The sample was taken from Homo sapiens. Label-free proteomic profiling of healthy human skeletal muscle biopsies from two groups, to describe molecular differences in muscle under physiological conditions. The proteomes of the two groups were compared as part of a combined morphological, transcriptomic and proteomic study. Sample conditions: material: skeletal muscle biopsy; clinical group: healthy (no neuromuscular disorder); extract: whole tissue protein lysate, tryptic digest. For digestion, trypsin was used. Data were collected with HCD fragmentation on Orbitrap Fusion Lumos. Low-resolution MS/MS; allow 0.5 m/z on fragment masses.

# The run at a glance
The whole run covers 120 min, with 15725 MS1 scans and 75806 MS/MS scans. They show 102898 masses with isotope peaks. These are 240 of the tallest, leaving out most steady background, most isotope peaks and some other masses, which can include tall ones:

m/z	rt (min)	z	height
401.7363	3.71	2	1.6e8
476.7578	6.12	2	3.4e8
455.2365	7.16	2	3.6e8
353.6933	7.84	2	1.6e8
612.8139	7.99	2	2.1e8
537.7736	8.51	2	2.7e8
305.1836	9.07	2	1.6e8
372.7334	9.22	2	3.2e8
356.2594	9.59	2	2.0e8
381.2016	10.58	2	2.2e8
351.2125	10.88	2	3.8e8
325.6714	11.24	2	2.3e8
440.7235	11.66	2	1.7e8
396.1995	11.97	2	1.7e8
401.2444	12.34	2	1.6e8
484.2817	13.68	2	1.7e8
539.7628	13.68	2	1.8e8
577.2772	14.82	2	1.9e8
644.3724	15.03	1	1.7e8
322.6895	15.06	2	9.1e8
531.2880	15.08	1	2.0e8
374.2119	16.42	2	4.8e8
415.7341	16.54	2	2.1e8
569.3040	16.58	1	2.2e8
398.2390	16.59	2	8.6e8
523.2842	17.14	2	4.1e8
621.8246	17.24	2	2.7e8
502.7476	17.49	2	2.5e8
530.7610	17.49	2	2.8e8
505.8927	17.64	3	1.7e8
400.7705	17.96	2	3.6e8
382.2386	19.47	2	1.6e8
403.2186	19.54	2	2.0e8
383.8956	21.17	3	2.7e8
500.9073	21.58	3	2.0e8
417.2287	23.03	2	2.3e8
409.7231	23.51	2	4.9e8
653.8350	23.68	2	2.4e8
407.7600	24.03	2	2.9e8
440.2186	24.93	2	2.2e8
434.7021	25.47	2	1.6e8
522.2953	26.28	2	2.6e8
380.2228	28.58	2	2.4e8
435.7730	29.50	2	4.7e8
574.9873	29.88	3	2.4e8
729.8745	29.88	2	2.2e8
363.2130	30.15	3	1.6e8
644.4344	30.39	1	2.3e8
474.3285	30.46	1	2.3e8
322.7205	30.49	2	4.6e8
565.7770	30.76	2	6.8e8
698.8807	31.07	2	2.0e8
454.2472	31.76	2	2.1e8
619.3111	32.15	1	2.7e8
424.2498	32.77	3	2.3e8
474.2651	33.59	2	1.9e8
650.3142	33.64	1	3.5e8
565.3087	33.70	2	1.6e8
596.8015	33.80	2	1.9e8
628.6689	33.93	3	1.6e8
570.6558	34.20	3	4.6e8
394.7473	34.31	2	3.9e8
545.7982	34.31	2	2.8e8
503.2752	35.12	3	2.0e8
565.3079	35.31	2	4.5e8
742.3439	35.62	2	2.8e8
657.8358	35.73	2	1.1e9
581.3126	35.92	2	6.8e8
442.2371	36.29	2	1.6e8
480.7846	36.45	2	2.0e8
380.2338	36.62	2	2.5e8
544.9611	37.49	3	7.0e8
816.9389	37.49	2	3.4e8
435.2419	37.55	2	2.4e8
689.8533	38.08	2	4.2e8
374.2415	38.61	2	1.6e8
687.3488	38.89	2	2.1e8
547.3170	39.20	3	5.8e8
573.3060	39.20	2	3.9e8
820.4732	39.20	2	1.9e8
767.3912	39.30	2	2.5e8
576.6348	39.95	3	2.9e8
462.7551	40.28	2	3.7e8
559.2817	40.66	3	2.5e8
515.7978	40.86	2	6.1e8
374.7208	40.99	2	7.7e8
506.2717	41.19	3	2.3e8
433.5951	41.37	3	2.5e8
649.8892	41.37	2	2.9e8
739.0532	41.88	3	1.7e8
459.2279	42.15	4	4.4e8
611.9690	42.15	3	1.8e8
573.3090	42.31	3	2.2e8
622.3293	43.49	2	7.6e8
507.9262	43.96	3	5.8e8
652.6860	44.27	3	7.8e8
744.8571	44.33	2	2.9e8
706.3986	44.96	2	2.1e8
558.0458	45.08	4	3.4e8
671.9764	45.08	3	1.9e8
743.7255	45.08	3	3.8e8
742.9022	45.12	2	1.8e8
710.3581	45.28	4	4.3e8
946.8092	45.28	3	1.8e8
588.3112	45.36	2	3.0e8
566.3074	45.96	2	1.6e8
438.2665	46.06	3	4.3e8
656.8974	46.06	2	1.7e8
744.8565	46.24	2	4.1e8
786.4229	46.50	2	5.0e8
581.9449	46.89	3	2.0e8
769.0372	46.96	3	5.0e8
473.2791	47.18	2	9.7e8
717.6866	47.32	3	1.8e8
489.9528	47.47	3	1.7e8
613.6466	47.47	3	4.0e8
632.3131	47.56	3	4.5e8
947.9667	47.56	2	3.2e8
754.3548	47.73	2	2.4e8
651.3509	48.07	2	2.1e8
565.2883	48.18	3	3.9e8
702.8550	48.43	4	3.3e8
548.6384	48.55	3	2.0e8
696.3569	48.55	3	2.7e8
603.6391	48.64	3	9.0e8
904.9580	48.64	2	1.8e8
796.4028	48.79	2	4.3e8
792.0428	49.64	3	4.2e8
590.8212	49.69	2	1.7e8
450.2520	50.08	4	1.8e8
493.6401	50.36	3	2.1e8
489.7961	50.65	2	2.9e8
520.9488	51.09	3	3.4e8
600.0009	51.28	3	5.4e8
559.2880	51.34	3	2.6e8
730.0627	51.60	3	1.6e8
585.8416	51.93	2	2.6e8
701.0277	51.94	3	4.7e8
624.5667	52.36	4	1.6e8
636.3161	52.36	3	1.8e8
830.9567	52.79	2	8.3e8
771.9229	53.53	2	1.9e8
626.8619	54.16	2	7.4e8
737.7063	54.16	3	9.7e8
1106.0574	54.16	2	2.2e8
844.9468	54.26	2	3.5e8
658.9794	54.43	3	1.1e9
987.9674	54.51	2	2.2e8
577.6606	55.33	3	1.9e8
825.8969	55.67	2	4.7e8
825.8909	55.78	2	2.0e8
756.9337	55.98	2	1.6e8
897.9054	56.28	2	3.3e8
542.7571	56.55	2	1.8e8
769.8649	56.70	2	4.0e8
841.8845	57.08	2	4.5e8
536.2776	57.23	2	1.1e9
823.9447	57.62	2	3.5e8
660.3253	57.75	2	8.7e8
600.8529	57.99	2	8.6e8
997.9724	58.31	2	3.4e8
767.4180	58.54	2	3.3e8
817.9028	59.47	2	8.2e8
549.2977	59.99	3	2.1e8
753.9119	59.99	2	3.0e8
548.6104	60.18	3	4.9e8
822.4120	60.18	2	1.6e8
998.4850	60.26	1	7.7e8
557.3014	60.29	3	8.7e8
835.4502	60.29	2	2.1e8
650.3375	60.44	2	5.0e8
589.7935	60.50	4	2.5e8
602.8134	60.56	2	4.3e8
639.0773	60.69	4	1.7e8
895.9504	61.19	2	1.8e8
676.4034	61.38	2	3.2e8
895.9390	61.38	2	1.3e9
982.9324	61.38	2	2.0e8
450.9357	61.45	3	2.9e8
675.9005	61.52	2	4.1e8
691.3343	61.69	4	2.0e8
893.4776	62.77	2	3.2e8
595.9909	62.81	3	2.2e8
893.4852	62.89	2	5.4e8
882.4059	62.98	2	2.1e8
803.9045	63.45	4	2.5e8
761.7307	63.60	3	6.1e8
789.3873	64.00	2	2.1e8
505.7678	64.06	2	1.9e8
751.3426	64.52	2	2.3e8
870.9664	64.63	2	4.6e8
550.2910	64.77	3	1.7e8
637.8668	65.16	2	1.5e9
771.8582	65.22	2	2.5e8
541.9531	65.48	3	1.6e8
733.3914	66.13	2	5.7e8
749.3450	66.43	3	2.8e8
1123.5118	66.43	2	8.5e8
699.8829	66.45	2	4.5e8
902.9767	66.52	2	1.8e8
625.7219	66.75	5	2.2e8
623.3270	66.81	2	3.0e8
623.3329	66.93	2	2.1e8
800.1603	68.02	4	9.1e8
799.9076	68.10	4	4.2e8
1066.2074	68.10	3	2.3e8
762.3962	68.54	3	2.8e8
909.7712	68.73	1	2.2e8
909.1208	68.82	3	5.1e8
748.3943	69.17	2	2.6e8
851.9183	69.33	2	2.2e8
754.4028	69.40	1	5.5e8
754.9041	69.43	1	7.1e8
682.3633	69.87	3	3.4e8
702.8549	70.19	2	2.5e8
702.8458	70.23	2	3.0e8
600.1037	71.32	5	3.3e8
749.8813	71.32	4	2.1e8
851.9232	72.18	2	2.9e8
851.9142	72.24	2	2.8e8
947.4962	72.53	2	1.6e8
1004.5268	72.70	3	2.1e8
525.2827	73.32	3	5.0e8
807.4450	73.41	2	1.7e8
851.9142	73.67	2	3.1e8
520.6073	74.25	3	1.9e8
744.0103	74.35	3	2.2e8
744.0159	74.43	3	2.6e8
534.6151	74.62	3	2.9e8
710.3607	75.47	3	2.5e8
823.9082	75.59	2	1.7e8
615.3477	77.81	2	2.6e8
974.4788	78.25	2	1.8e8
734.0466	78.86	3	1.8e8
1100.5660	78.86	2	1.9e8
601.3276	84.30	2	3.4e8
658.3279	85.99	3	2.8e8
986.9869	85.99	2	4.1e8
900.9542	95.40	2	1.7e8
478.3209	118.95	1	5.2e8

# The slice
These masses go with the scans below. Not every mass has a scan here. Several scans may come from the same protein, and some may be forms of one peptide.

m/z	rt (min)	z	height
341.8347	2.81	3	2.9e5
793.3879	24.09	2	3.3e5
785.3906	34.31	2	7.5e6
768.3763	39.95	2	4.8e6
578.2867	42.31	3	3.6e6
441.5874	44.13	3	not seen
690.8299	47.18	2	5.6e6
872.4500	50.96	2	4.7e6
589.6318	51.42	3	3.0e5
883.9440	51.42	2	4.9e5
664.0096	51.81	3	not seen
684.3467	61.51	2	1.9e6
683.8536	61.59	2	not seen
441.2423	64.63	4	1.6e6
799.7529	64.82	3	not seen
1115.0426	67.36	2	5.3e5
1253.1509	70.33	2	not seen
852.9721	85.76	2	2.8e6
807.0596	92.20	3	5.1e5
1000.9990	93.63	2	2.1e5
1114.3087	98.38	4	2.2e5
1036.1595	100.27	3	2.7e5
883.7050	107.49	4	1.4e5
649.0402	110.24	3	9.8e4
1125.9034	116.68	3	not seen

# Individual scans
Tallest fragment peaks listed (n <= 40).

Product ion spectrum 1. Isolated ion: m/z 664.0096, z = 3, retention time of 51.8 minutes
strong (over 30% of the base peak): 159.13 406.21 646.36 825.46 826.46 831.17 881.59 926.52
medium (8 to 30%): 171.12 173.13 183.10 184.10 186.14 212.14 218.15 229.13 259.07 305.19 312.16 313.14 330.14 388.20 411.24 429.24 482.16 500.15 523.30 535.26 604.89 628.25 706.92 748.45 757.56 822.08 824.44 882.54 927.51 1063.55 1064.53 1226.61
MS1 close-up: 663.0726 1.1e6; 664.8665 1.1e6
Fragment matches: 212.14 = b2-NH3+, 229.13 = b2+, 312.16 = b3-H2O+, 330.14 = b3+, 388.20 = y3+, 523.30 = y9-H2O++, 604.89 = y10-H2O++, 706.92 = y12++, 748.45 = y13-H2O++, 757.56 = y13++, 822.08 = y14-H2O++, 825.46 = y7+, 826.46 = y7+ M+1, 831.17 = y14++, 881.59 = y15++, 926.52 = y8+, 927.51 = y8+ M+1, 1063.55 = y9+, 1226.61 = y10+
Candidate sequences: {"NNTFTSVYHTPLNLNVR": "99%"}
Protein: Nebulin-related-anchoring protein (NRAP, Q86VF7)

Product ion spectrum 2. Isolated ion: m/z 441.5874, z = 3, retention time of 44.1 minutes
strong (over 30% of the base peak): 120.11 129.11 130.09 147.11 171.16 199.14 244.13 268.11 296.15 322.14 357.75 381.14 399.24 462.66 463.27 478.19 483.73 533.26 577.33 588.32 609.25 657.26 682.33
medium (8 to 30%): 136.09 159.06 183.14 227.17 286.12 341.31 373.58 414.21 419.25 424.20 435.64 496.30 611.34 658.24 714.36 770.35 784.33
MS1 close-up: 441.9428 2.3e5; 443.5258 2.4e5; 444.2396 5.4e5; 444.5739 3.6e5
Fragment matches: 120.11 = F immonium, 129.11 = y1-H2O+, 147.11 = y1+, 227.17 = y2-NH3+, 244.13 = y2+, 268.11 = b2-H2O+, 286.12 = b2+, 357.75 = y6++, 373.58 = b6++, 399.24 = b3+, 414.21 = y7++ or b7-H2O++, 435.64 = precursor-H2O+++, 462.66 = y8++, 478.19 = y4+, 496.30 = b4+, 577.33 = y5+, 609.25 = b5+, 714.36 = y6+
Candidate sequences: {"(fo)-EKIPLHVFSPK": "90%"}
Protein: Isoform 3 of PDZ and LIM domain protein 5 (PDLIM5, Q96HC4-3) (or a close relative)

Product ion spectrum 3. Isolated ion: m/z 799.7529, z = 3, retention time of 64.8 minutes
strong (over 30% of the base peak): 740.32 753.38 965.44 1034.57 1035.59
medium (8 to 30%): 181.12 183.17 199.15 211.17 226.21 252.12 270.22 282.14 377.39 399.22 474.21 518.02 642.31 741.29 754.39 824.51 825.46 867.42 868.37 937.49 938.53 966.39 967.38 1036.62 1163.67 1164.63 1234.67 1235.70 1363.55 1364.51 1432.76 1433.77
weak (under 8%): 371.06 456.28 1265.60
Fragment matches: 371.06 = b6++, 377.39 = y7++, 456.28 = y4+, 474.21 = b4-H3PO4+, 518.02 = y10++, 642.31 = b6-H3PO4+, 740.32 = b6+, 741.29 = b6+ M+1, 753.38 = y7+, 754.39 = y7+ M+1, 824.51 = y8+, 825.46 = y8+ M+1, 867.42 = b8-H3PO4+, 868.37 = b8-H3PO4+ M+1, 937.49 = y9+, 938.53 = y9+ M+1, 965.44 = b8+, 966.39 = b8+ M+1, 1034.57 = y10+, 1035.59 = y10+ M+1, 1163.67 = y11+, 1164.63 = y11+ M+1, 1234.67 = y12+, 1235.70 = y12+ M+1, 1265.60 = b12-H3PO4+, 1363.55 = b12+, 1364.51 = b12+ M+1, 1432.76 = y14+, 1433.77 = y14+ M+1
Candidate sequences: {"RFST(ph)PAPQPTAEPLAPTVLAPR": "45%", "RFS(ph)TPAPQPTAEPLAPTVLAPR": "40%"}
These differ only in where the modification sits.
Protein: Synaptopodin 2-like protein (SYNPO2L, Q9H987)

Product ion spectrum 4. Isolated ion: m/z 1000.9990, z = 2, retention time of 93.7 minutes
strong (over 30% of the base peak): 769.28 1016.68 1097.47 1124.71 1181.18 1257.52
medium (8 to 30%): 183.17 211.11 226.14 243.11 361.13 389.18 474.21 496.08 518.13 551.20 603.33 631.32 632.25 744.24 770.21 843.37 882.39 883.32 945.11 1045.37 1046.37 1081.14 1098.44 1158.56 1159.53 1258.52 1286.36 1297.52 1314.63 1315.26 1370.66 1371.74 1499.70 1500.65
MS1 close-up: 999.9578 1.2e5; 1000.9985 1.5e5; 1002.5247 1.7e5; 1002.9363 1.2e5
Fragment matches: 183.17 = a2+, 211.11 = b2+, 474.21 = a5+, 551.20 = y5+, 603.33 = a6+, 631.32 = b6+, 632.25 = b6+ M+1, 744.24 = b7+, 769.28 = y7+, 770.21 = y7+ M+1, 843.37 = b8+, 882.39 = y8+, 1045.37 = y9+, 1158.56 = y10+, 1159.53 = y10+ M+1, 1257.52 = y11+, 1258.52 = y11+ M+1, 1370.66 = y12+, 1499.70 = y13+
Candidate sequences: {"LPAGYEIVLYISMSDSDK": "99%"}
Protein: Protein-arginine deiminase type-2 (PADI2, Q9Y2J8)

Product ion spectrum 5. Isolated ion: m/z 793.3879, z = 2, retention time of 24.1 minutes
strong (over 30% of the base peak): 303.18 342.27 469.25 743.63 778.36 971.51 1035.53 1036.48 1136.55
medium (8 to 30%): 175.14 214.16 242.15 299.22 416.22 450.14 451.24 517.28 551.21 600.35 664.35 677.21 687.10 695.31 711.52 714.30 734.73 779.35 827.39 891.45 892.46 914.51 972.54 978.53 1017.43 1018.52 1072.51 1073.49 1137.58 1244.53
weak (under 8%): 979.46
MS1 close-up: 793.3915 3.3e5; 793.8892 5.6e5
Fragment matches: 175.14 = y1+, 214.16 = a2+, 242.15 = b2+, 299.22 = b3+, 303.18 = y2+, 416.22 = y3+, 450.14 = b4+, 517.28 = y4+, 551.21 = b5+, 664.35 = y5+, 677.21 = b7-H2O+, 695.31 = b7+, 778.36 = y6+, 779.35 = y6+ M+1, 891.45 = y7+, 892.46 = y7+ M+1, 978.53 = y8+, 979.46 = y8+ M+1, 1017.43 = y9-H2O+, 1035.53 = y9+, 1036.48 = y9+ M+1, 1136.55 = y10+, 1137.58 = y10+ M+1
Candidate sequences: {"IKGC(triox)TGSLNM(ox)TLQR": "90%"}
Protein: Isoform 3 of PDZ and LIM domain protein 5 (PDLIM5, Q96HC4-3) (or a close relative)

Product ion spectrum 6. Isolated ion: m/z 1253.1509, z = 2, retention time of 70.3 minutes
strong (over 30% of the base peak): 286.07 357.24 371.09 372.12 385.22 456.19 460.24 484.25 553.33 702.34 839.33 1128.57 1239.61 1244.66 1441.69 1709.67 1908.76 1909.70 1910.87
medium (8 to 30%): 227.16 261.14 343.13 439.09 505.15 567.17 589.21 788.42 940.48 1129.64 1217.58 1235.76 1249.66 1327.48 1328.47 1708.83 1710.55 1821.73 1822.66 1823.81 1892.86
Fragment matches: 261.14 = y2+, 286.07 = b3+, 357.24 = a4+, 371.09 = y3-H2O+, 385.22 = b4+, 460.24 = y4+, 484.25 = b5+, 589.21 = y5+, 702.34 = y6+, 839.33 = y7+, 940.48 = y8+, 1128.57 = y10+, 1129.64 = y10+ M+1, 1249.66 = b13+, 1327.48 = y12+, 1328.47 = y12+ M+1, 1441.69 = y13+, 1708.83 = y16+, 1821.73 = y17+, 1822.66 = y17+ M+1, 1908.76 = y18+
Candidate sequences: {"IGDVVLSID(-h2o)GINAQGMTHLEAQNK": "70%", "IGDVVLS(-h2o)IDGINAQGMTHLEAQNK": "15%", "other": "15%"}
These differ only in where the modification sits.
Protein: Isoform 3 of PDZ and LIM domain protein 5 (PDLIM5, Q96HC4-3) (or a close relative)

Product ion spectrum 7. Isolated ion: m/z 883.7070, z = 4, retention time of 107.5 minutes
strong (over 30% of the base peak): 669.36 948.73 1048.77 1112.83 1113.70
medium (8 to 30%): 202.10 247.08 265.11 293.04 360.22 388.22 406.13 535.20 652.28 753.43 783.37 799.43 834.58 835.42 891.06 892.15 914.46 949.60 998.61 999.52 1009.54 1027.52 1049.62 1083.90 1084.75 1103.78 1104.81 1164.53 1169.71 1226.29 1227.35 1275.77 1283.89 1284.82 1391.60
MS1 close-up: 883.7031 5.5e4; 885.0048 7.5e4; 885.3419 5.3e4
Fragment matches: 265.11 = a2+, 293.04 = b2+, 360.22 = y3+, 388.22 = b3-H2O+, 406.13 = b3+, 535.20 = b4-H2O+, 652.28 = b5+, 669.36 = y6+, 783.37 = y7+, 834.58 = y14++, 891.06 = y15++, 914.46 = y8+, 948.73 = y16++, 1009.54 = y9-H2O+, 1027.52 = y9+, 1048.77 = y18++, 1083.90 = y19++, 1103.78 = y20-H2O++, 1112.83 = y20++, 1164.53 = y10+, 1226.29 = y22++, 1283.89 = y23++, 1391.60 = y12+
Candidate sequences: {"EYIFVSNIDNLGATVDLYILNHLMNPPN(deam)GKR": "95%"}
Protein: UTP--glucose-1-phosphate uridylyltransferase (UGP2, Q16851)

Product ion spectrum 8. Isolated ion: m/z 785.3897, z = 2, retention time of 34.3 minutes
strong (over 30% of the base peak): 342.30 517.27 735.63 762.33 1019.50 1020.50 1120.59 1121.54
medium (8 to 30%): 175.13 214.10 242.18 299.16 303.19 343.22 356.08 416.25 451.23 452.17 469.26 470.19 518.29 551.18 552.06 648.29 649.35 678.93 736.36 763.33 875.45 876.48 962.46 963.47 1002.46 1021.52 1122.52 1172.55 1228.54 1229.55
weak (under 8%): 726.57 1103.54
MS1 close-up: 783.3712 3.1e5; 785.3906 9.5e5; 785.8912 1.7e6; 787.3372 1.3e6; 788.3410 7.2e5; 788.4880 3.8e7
Against scan 5, the neutral mass is about 16.00 Da lighter. Shared peaks include that scan's b2+, b3+, b5+, y1+, y2+, y3+ and y4+. Shifted by that mass: that scan's y5+ to 648.29, y6+ to 762.33, y7+ to 875.45, y8+ to 962.46, y9+ to 1019.50.
Fragment matches: 175.13 = y1+, 214.10 = a2+, 242.18 = b2+, 299.16 = b3+, 303.19 = y2+, 416.25 = y3+, 517.27 = y4+, 518.29 = y4+ M+1, 551.18 = b5+, 648.29 = y5+, 649.35 = y5+ M+1, 762.33 = y6+, 875.45 = y7+, 876.48 = y7+ M+1, 962.46 = y8+, 1002.46 = y9-NH3+, 1019.50 = y9+, 1020.50 = y9+ M+1, 1103.54 = y10-NH3+, 1120.59 = y10+, 1121.54 = y10+ M+1
Candidate sequences: {"IKGC(triox)TGSLNMTLQR": "90%"}
Protein: Isoform 3 of PDZ and LIM domain protein 5 (PDLIM5, Q96HC4-3) (or a close relative)

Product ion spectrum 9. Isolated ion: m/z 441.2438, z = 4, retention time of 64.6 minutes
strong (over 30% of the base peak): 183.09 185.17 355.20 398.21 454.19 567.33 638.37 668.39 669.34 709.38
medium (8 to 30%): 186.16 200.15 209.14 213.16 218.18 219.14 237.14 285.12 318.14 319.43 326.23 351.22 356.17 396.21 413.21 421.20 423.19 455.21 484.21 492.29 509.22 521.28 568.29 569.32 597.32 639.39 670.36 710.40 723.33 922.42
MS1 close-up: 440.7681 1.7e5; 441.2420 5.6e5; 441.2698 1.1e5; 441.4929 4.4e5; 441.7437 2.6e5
Fragment matches: 183.09 = b2-NH3+, 200.15 = b2+ or y2-H2O+, 218.18 = y2+, 355.20 = y3+, 356.17 = y3+ M+1, 421.20 = y8++ or y12-H2O+++, 454.19 = y4+, 455.21 = y4+ M+1, 484.21 = b4+, 567.33 = y5+, 568.29 = y5+ M+1, 569.32 = a5+, 597.32 = b5+, 638.37 = y6+, 639.39 = y6+ M+1, 709.38 = y7+, 710.40 = y7+ M+1, 922.42 = b8+
Candidate sequences: {"AQFHLPLDMAALVHAK": "99%"}
Protein: Nebulin-related-anchoring protein (NRAP, Q86VF7)

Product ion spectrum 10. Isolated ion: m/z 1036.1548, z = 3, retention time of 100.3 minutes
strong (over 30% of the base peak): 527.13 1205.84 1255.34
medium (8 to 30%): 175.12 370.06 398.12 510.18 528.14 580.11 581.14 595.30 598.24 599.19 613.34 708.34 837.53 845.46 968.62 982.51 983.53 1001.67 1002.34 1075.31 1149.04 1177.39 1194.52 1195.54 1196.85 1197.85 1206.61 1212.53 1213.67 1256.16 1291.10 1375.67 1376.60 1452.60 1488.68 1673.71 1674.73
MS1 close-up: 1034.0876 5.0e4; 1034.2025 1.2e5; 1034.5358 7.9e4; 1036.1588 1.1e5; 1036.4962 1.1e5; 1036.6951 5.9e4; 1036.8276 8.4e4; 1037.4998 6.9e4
Fragment matches: 175.12 = y1+, 398.12 = b4+, 510.18 = b5-NH3+, 527.13 = b5+, 528.14 = b5+ M+1, 580.11 = b6-H2O+, 581.14 = b6-NH3+, 595.30 = y4+, 598.24 = b6+, 599.19 = b6+ M+1, 708.34 = y5+, 837.53 = y13++, 845.46 = y6+, 982.51 = y7+, 983.53 = y7+ M+1, 1001.67 = y16++, 1075.31 = y17++, 1149.04 = y18++, 1177.39 = y19++, 1194.52 = y9-H2O+, 1205.84 = y20++, 1212.53 = y9+, 1255.34 = y21++, 1291.10 = y22++, 1375.67 = y10+, 1376.60 = y10+ M+1, 1488.68 = y11+, 1673.71 = y13+, 1674.73 = y13+ M+1
Candidate sequences: {"(pyro)-QDGNEAVGGFFSQIGQLYMVHHLWAYR": "99%"}
Protein: Protein NipSnap homolog 2 (NIPSNAP2, O75323)

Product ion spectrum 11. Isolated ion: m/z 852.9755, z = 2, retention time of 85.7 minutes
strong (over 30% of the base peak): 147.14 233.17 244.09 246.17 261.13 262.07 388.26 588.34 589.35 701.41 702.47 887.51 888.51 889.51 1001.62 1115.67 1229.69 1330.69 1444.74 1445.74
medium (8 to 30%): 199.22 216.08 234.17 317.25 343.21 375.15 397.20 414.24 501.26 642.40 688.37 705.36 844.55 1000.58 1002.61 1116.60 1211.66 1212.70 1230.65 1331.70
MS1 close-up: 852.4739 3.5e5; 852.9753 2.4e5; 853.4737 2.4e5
Fragment matches: 147.14 = y1+, 233.17 = a2+, 246.17 = y2+, 261.13 = b2+, 317.25 = y3+, 375.15 = b3+, 388.26 = y4+, 501.26 = y5+, 588.34 = y6+, 688.37 = b6-NH3+, 701.41 = y7+, 705.36 = b6+, 887.51 = y8+, 1000.58 = y9+, 1115.67 = y10+, 1116.60 = y10+ M+1, 1211.66 = y11-H2O+, 1212.70 = y11-H2O+ M+1, 1229.69 = y11+, 1230.65 = y11+ M+1, 1330.69 = y12+, 1331.70 = y12+ M+1, 1444.74 = y13+, 1445.74 = y13+ M+1
Candidate sequences: {"IFNTNN(deam)LWISLAAVK": "85%", "IFNTN(deam)NLWISLAAVK": "5%"}
These differ only in where the modification sits.
Protein: UTP--glucose-1-phosphate uridylyltransferase (UGP2, Q16851)

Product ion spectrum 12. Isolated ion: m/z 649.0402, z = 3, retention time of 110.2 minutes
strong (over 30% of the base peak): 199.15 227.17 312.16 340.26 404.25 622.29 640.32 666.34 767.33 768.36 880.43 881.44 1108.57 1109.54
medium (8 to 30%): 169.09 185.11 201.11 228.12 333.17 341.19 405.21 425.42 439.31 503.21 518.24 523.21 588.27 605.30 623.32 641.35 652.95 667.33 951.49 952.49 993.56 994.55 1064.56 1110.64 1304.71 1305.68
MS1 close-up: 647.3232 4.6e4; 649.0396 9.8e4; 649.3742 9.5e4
Fragment matches: 199.15 = a2+, 227.17 = b2+, 312.16 = a3+, 333.17 = y2+, 340.26 = b3+, 404.25 = y3+, 439.31 = b4+, 503.21 = y4+, 640.32 = b12++, 652.95 = y11++, 666.34 = y5+, 667.33 = y5+ M+1, 767.33 = y6+, 880.43 = y7+, 881.44 = y7+ M+1, 993.56 = y8+, 1108.57 = y9+, 1109.54 = y9+ M+1, 1304.71 = y11+
Candidate sequences: {"LLIVSN(deam)PVDILTYVAWK": "99%"}
Protein: L-lactate dehydrogenase A chain (LDHA, P00338) (or a close relative)

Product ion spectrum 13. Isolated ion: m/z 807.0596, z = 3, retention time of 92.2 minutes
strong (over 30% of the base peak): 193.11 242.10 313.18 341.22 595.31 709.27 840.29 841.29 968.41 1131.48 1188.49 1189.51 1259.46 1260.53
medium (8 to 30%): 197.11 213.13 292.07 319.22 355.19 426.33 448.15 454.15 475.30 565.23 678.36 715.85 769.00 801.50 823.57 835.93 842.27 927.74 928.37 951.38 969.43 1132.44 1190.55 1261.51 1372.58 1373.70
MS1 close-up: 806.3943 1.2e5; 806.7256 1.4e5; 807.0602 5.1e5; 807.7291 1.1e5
Fragment matches: 242.10 = b3+, 313.18 = a4+, 319.22 = y3+, 341.22 = b4+, 355.19 = y6++, 426.33 = a5+, 448.15 = y4+, 454.15 = b5+, 595.31 = y5+, 678.36 = y12-H2O++, 709.27 = y6+, 840.29 = y7+, 841.29 = y7+ M+1, 951.38 = y8-H2O+, 969.43 = y8+, 1132.44 = y9+, 1189.51 = y10+, 1190.55 = y10+ M+1, 1260.53 = y11+, 1261.51 = y11+ M+1
Candidate sequences: {"GALVLGYEGWLAGYQ(deam)MNFETAK": "80%", "GALVLGYEGWLAGYQMNFETAK via the M+1 peak": "10%", "other": "10%"}
Either deamidation, or the instrument picked a heavier isotope.
Protein: Non-selective voltage-gated ion channel VDAC1 (VDAC1, P21796)

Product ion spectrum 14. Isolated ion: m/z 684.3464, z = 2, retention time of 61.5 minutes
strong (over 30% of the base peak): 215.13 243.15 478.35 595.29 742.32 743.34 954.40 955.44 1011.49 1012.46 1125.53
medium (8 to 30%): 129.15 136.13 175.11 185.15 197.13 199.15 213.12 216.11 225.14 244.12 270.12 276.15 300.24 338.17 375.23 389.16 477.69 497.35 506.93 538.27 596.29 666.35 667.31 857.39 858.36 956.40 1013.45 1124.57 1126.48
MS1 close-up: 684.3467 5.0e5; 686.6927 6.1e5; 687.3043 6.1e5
Fragment matches: none made
Candidate sequences: no peptide assigned

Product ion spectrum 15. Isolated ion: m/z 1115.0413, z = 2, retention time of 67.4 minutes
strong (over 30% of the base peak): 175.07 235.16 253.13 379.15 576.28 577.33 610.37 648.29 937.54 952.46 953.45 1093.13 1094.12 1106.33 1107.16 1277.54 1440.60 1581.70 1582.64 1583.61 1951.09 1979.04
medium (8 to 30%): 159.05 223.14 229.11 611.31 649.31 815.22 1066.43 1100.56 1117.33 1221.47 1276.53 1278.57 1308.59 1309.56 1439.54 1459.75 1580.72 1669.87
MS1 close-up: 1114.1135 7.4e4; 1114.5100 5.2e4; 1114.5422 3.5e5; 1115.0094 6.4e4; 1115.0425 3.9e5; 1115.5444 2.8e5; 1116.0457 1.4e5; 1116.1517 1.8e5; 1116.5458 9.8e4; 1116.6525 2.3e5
Fragment matches: none made
Candidate sequences: not identified

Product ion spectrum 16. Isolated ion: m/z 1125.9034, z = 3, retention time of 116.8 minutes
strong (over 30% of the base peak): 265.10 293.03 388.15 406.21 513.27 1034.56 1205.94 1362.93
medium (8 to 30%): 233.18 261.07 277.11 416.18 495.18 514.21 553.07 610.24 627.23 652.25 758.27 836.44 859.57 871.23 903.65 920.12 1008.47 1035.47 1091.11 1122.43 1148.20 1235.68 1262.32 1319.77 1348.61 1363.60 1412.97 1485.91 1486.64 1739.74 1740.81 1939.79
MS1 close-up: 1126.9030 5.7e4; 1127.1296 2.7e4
Compared with scan 7, this peptide measures about 156.11 Da lighter. Recurring here: scan 7's b2+, b3+ and b5+. Shifted by that mass: scan 7's y6+ to 513.27 (y5+ here), y7+ to 627.23 (y6+ here), y8+ to 758.27 (y7+ here), y9+ to 871.23 (y8+ here), y10+ to 1008.47 (y9+ here).
Fragment matches: 265.10 = a2+, 277.11 = b4++, 293.03 = b2+, 388.15 = b3-H2O+, 406.21 = b3+, 416.18 = y4+, 495.18 = y5-H2O+, 513.27 = y5+, 514.21 = y5+ M+1, 553.07 = b4+, 610.24 = y6-NH3+, 627.23 = y6+, 652.25 = b5+, 758.27 = y7+, 871.23 = y8+, 920.12 = y16++, 1008.47 = y9+, 1034.56 = y19++, 1091.11 = y20++, 1122.43 = y10+, 1148.20 = y21++, 1205.94 = y22++, 1235.68 = y11+, 1262.32 = y23++, 1348.61 = y12+, 1362.93 = y25++, 1485.91 = y27++, 1739.74 = y15+, 1740.81 = y15+ M+1, 1939.79 = y17+
Candidate sequences: {"EYIFVSNIDNLGATVDLYILNHLMNPPN(deam)GK": "90%"}
Protein: UTP--glucose-1-phosphate uridylyltransferase (UGP2, Q16851)

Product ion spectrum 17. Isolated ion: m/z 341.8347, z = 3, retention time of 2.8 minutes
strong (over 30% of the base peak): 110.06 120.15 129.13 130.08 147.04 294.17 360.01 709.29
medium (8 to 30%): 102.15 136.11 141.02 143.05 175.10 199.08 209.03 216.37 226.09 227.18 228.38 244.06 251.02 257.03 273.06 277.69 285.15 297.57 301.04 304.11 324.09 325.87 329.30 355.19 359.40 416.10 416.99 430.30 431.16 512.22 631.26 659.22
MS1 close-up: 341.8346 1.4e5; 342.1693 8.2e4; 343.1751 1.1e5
Fragment matches: 175.10 = y1+, 244.06 = b5++, 297.57 = y6++, 301.04 = b3+, 360.01 = b8++, 430.30 = b4+, 631.26 = b7+
Candidate sequences: {"KATEGSGSMR": "90%", "ADKDYHFK": "5%"}
The fragments do not clearly separate these candidates.
Protein: E3 UFM1-protein ligase 1 (UFL1, O94874)

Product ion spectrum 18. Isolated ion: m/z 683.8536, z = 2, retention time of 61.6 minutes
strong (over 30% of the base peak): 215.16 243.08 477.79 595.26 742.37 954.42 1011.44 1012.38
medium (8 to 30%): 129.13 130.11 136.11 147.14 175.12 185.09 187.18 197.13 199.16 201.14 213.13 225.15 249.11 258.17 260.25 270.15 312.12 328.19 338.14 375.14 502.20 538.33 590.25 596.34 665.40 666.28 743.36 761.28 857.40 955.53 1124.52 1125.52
Fragment matches: 136.11 = Y immonium, 175.12 = y1+, 215.16 = a2+, 225.15 = b2-H2O+, 243.08 = b2+, 258.17 = y2-H2O+, 328.19 = a3+, 338.14 = b3-H2O+, 375.14 = y3+, 477.79 = y8++, 538.33 = y4+, 595.26 = y5+, 596.34 = y5+ M+1, 742.37 = y6+, 743.36 = y6+ M+1, 857.40 = y7+, 954.42 = y8+, 955.53 = y8+ M+1, 1011.44 = y9+, 1012.38 = y9+ M+1, 1124.52 = y10+, 1125.52 = y10+ M+1
Candidate sequences: {"ELLGPDFGYVTR": "99%"}
Protein: Protein-arginine deiminase type-2 (PADI2, Q9Y2J8)

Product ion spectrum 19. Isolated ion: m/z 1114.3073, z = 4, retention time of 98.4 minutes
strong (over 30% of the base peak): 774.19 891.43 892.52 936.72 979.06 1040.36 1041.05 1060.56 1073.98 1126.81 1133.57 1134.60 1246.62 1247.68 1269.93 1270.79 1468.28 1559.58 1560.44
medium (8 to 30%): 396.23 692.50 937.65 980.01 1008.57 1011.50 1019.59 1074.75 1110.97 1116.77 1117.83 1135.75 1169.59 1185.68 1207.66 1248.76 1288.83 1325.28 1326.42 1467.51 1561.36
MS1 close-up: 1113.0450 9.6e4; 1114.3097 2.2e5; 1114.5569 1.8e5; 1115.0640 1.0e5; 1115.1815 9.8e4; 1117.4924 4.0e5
Fragment matches: 692.50 = y11++, 774.19 = y12++, 891.43 = y7+, 892.52 = y7+ M+1, 936.72 = y15++, 1019.59 = y8+, 1060.56 = y17++, 1110.97 = b22++, 1133.57 = y9+, 1134.60 = b11+, 1135.75 = b11+ M+1, 1185.68 = y19++, 1246.62 = y10+, 1247.68 = y10+ M+1, 1269.93 = y21++ or b35+++, 1467.51 = y25++, 1559.58 = y27++
Candidate sequences: {"AGFEWNEDGAGTTPSPGLQPAHLTFPLDYHLNQPFIFVLR via the M+1 peak": "90%"}
Protein: Pigment epithelium-derived factor (SERPINF1, P36955)

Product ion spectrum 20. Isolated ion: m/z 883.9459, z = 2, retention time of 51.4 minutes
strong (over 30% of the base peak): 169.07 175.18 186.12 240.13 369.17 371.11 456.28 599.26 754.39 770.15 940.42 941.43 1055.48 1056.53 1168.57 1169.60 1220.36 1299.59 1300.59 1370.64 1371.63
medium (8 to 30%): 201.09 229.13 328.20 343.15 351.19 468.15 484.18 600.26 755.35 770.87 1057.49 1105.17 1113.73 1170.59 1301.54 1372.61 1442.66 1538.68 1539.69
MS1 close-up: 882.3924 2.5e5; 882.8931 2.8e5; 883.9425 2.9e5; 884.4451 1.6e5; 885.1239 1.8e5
Fragment matches: 175.18 = y1+, 201.09 = a2+, 229.13 = b2+, 351.19 = y3-H2O+, 369.17 = y3+, 456.28 = y4+, 468.15 = b5+, 599.26 = b6+, 754.39 = y7+, 770.15 = y15++, 940.42 = y9+, 941.43 = y9+ M+1, 1055.48 = y10+, 1056.53 = y10+ M+1, 1168.57 = y11+, 1169.60 = y11+ M+1, 1299.59 = y12+, 1370.64 = y13+, 1371.63 = y13+ M+1, 1538.68 = y15+
Candidate sequences: {"VEPAAMLN(deam)GEGLQSPPR": "95%"}
Protein: Synaptopodin 2-like protein (SYNPO2L, Q9H987)

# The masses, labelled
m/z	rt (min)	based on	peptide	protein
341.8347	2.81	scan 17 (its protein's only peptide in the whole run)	KATEGSGSMR	UFL1 (rests on one peptide)
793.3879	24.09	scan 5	IKGC(triox)TGSLNM(ox)TLQR	PDLIM5 (or a close relative)
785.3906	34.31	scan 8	IKGC(triox)TGSLNMTLQR	PDLIM5 (or a close relative)
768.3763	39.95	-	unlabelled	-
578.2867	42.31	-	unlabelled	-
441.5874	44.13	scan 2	(fo)-EKIPLHVFSPK	PDLIM5 (or a close relative)
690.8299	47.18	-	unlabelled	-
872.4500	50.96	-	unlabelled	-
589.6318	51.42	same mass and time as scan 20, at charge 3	VEPAAMLN(deam)GEGLQSPPR	SYNPO2L
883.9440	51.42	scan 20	VEPAAMLN(deam)GEGLQSPPR	SYNPO2L
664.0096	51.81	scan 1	NNTFTSVYHTPLNLNVR	NRAP
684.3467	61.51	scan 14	unlabelled	-
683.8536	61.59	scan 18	ELLGPDFGYVTR	PADI2
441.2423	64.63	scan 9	AQFHLPLDMAALVHAK	NRAP
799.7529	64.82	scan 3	RFST(ph)PAPQPTAEPLAPTVLAPR (site uncertain)	SYNPO2L
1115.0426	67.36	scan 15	unlabelled	-
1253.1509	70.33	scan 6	IGDVVLSID(-h2o)GINAQGMTHLEAQNK (site uncertain)	PDLIM5 (or a close relative)
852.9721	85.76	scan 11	IFNTNN(deam)LWISLAAVK (site uncertain)	UGP2
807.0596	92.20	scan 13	GALVLGYEGWLAGYQ(deam)MNFETAK (uncertain)	VDAC1
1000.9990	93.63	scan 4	LPAGYEIVLYISMSDSDK	PADI2
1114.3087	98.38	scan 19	AGFEWNEDGAGTTPSPGLQPAHLTFPLDYHLNQPFIFVLR via the M+1 peak	SERPINF1
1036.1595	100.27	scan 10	(pyro)-QDGNEAVGGFFSQIGQLYMVHHLWAYR	NIPSNAP2
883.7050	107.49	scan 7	EYIFVSNIDNLGATVDLYILNHLMNPPN(deam)GKR	UGP2
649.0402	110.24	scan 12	LLIVSN(deam)PVDILTYVAWK	LDHA (or a close relative)
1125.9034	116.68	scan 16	EYIFVSNIDNLGATVDLYILNHLMNPPN(deam)GK	UGP2

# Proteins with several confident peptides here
- Scans 1 and 9: 2 peptides of Nebulin-related-anchoring protein (NRAP, Q86VF7). These scans cover residues 61-77 and 1112-1127 of its 1730 residues.
- Scans 2, 5, 6 and 8: 3 peptides of Isoform 3 of PDZ and LIM domain protein 5 (PDLIM5, Q96HC4-3). These scans cover residues 46-83 and 185-195 of its 214 residues. Each could also come from a close relative.
- Scans 3 and 20: 2 peptides of Synaptopodin 2-like protein (SYNPO2L, Q9H987). These scans cover residues 408-424 and 889-910 of its 977 residues.
- Scans 4 and 18: 2 peptides of Protein-arginine deiminase type-2 (PADI2, Q9Y2J8). These scans cover residues 194-211 and 384-395 of its 665 residues.
- Scans 7, 11 and 16: 3 peptides of UTP--glucose-1-phosphate uridylyltransferase (UGP2, Q16851). These scans cover residues 245-275 and 326-340 of its 508 residues.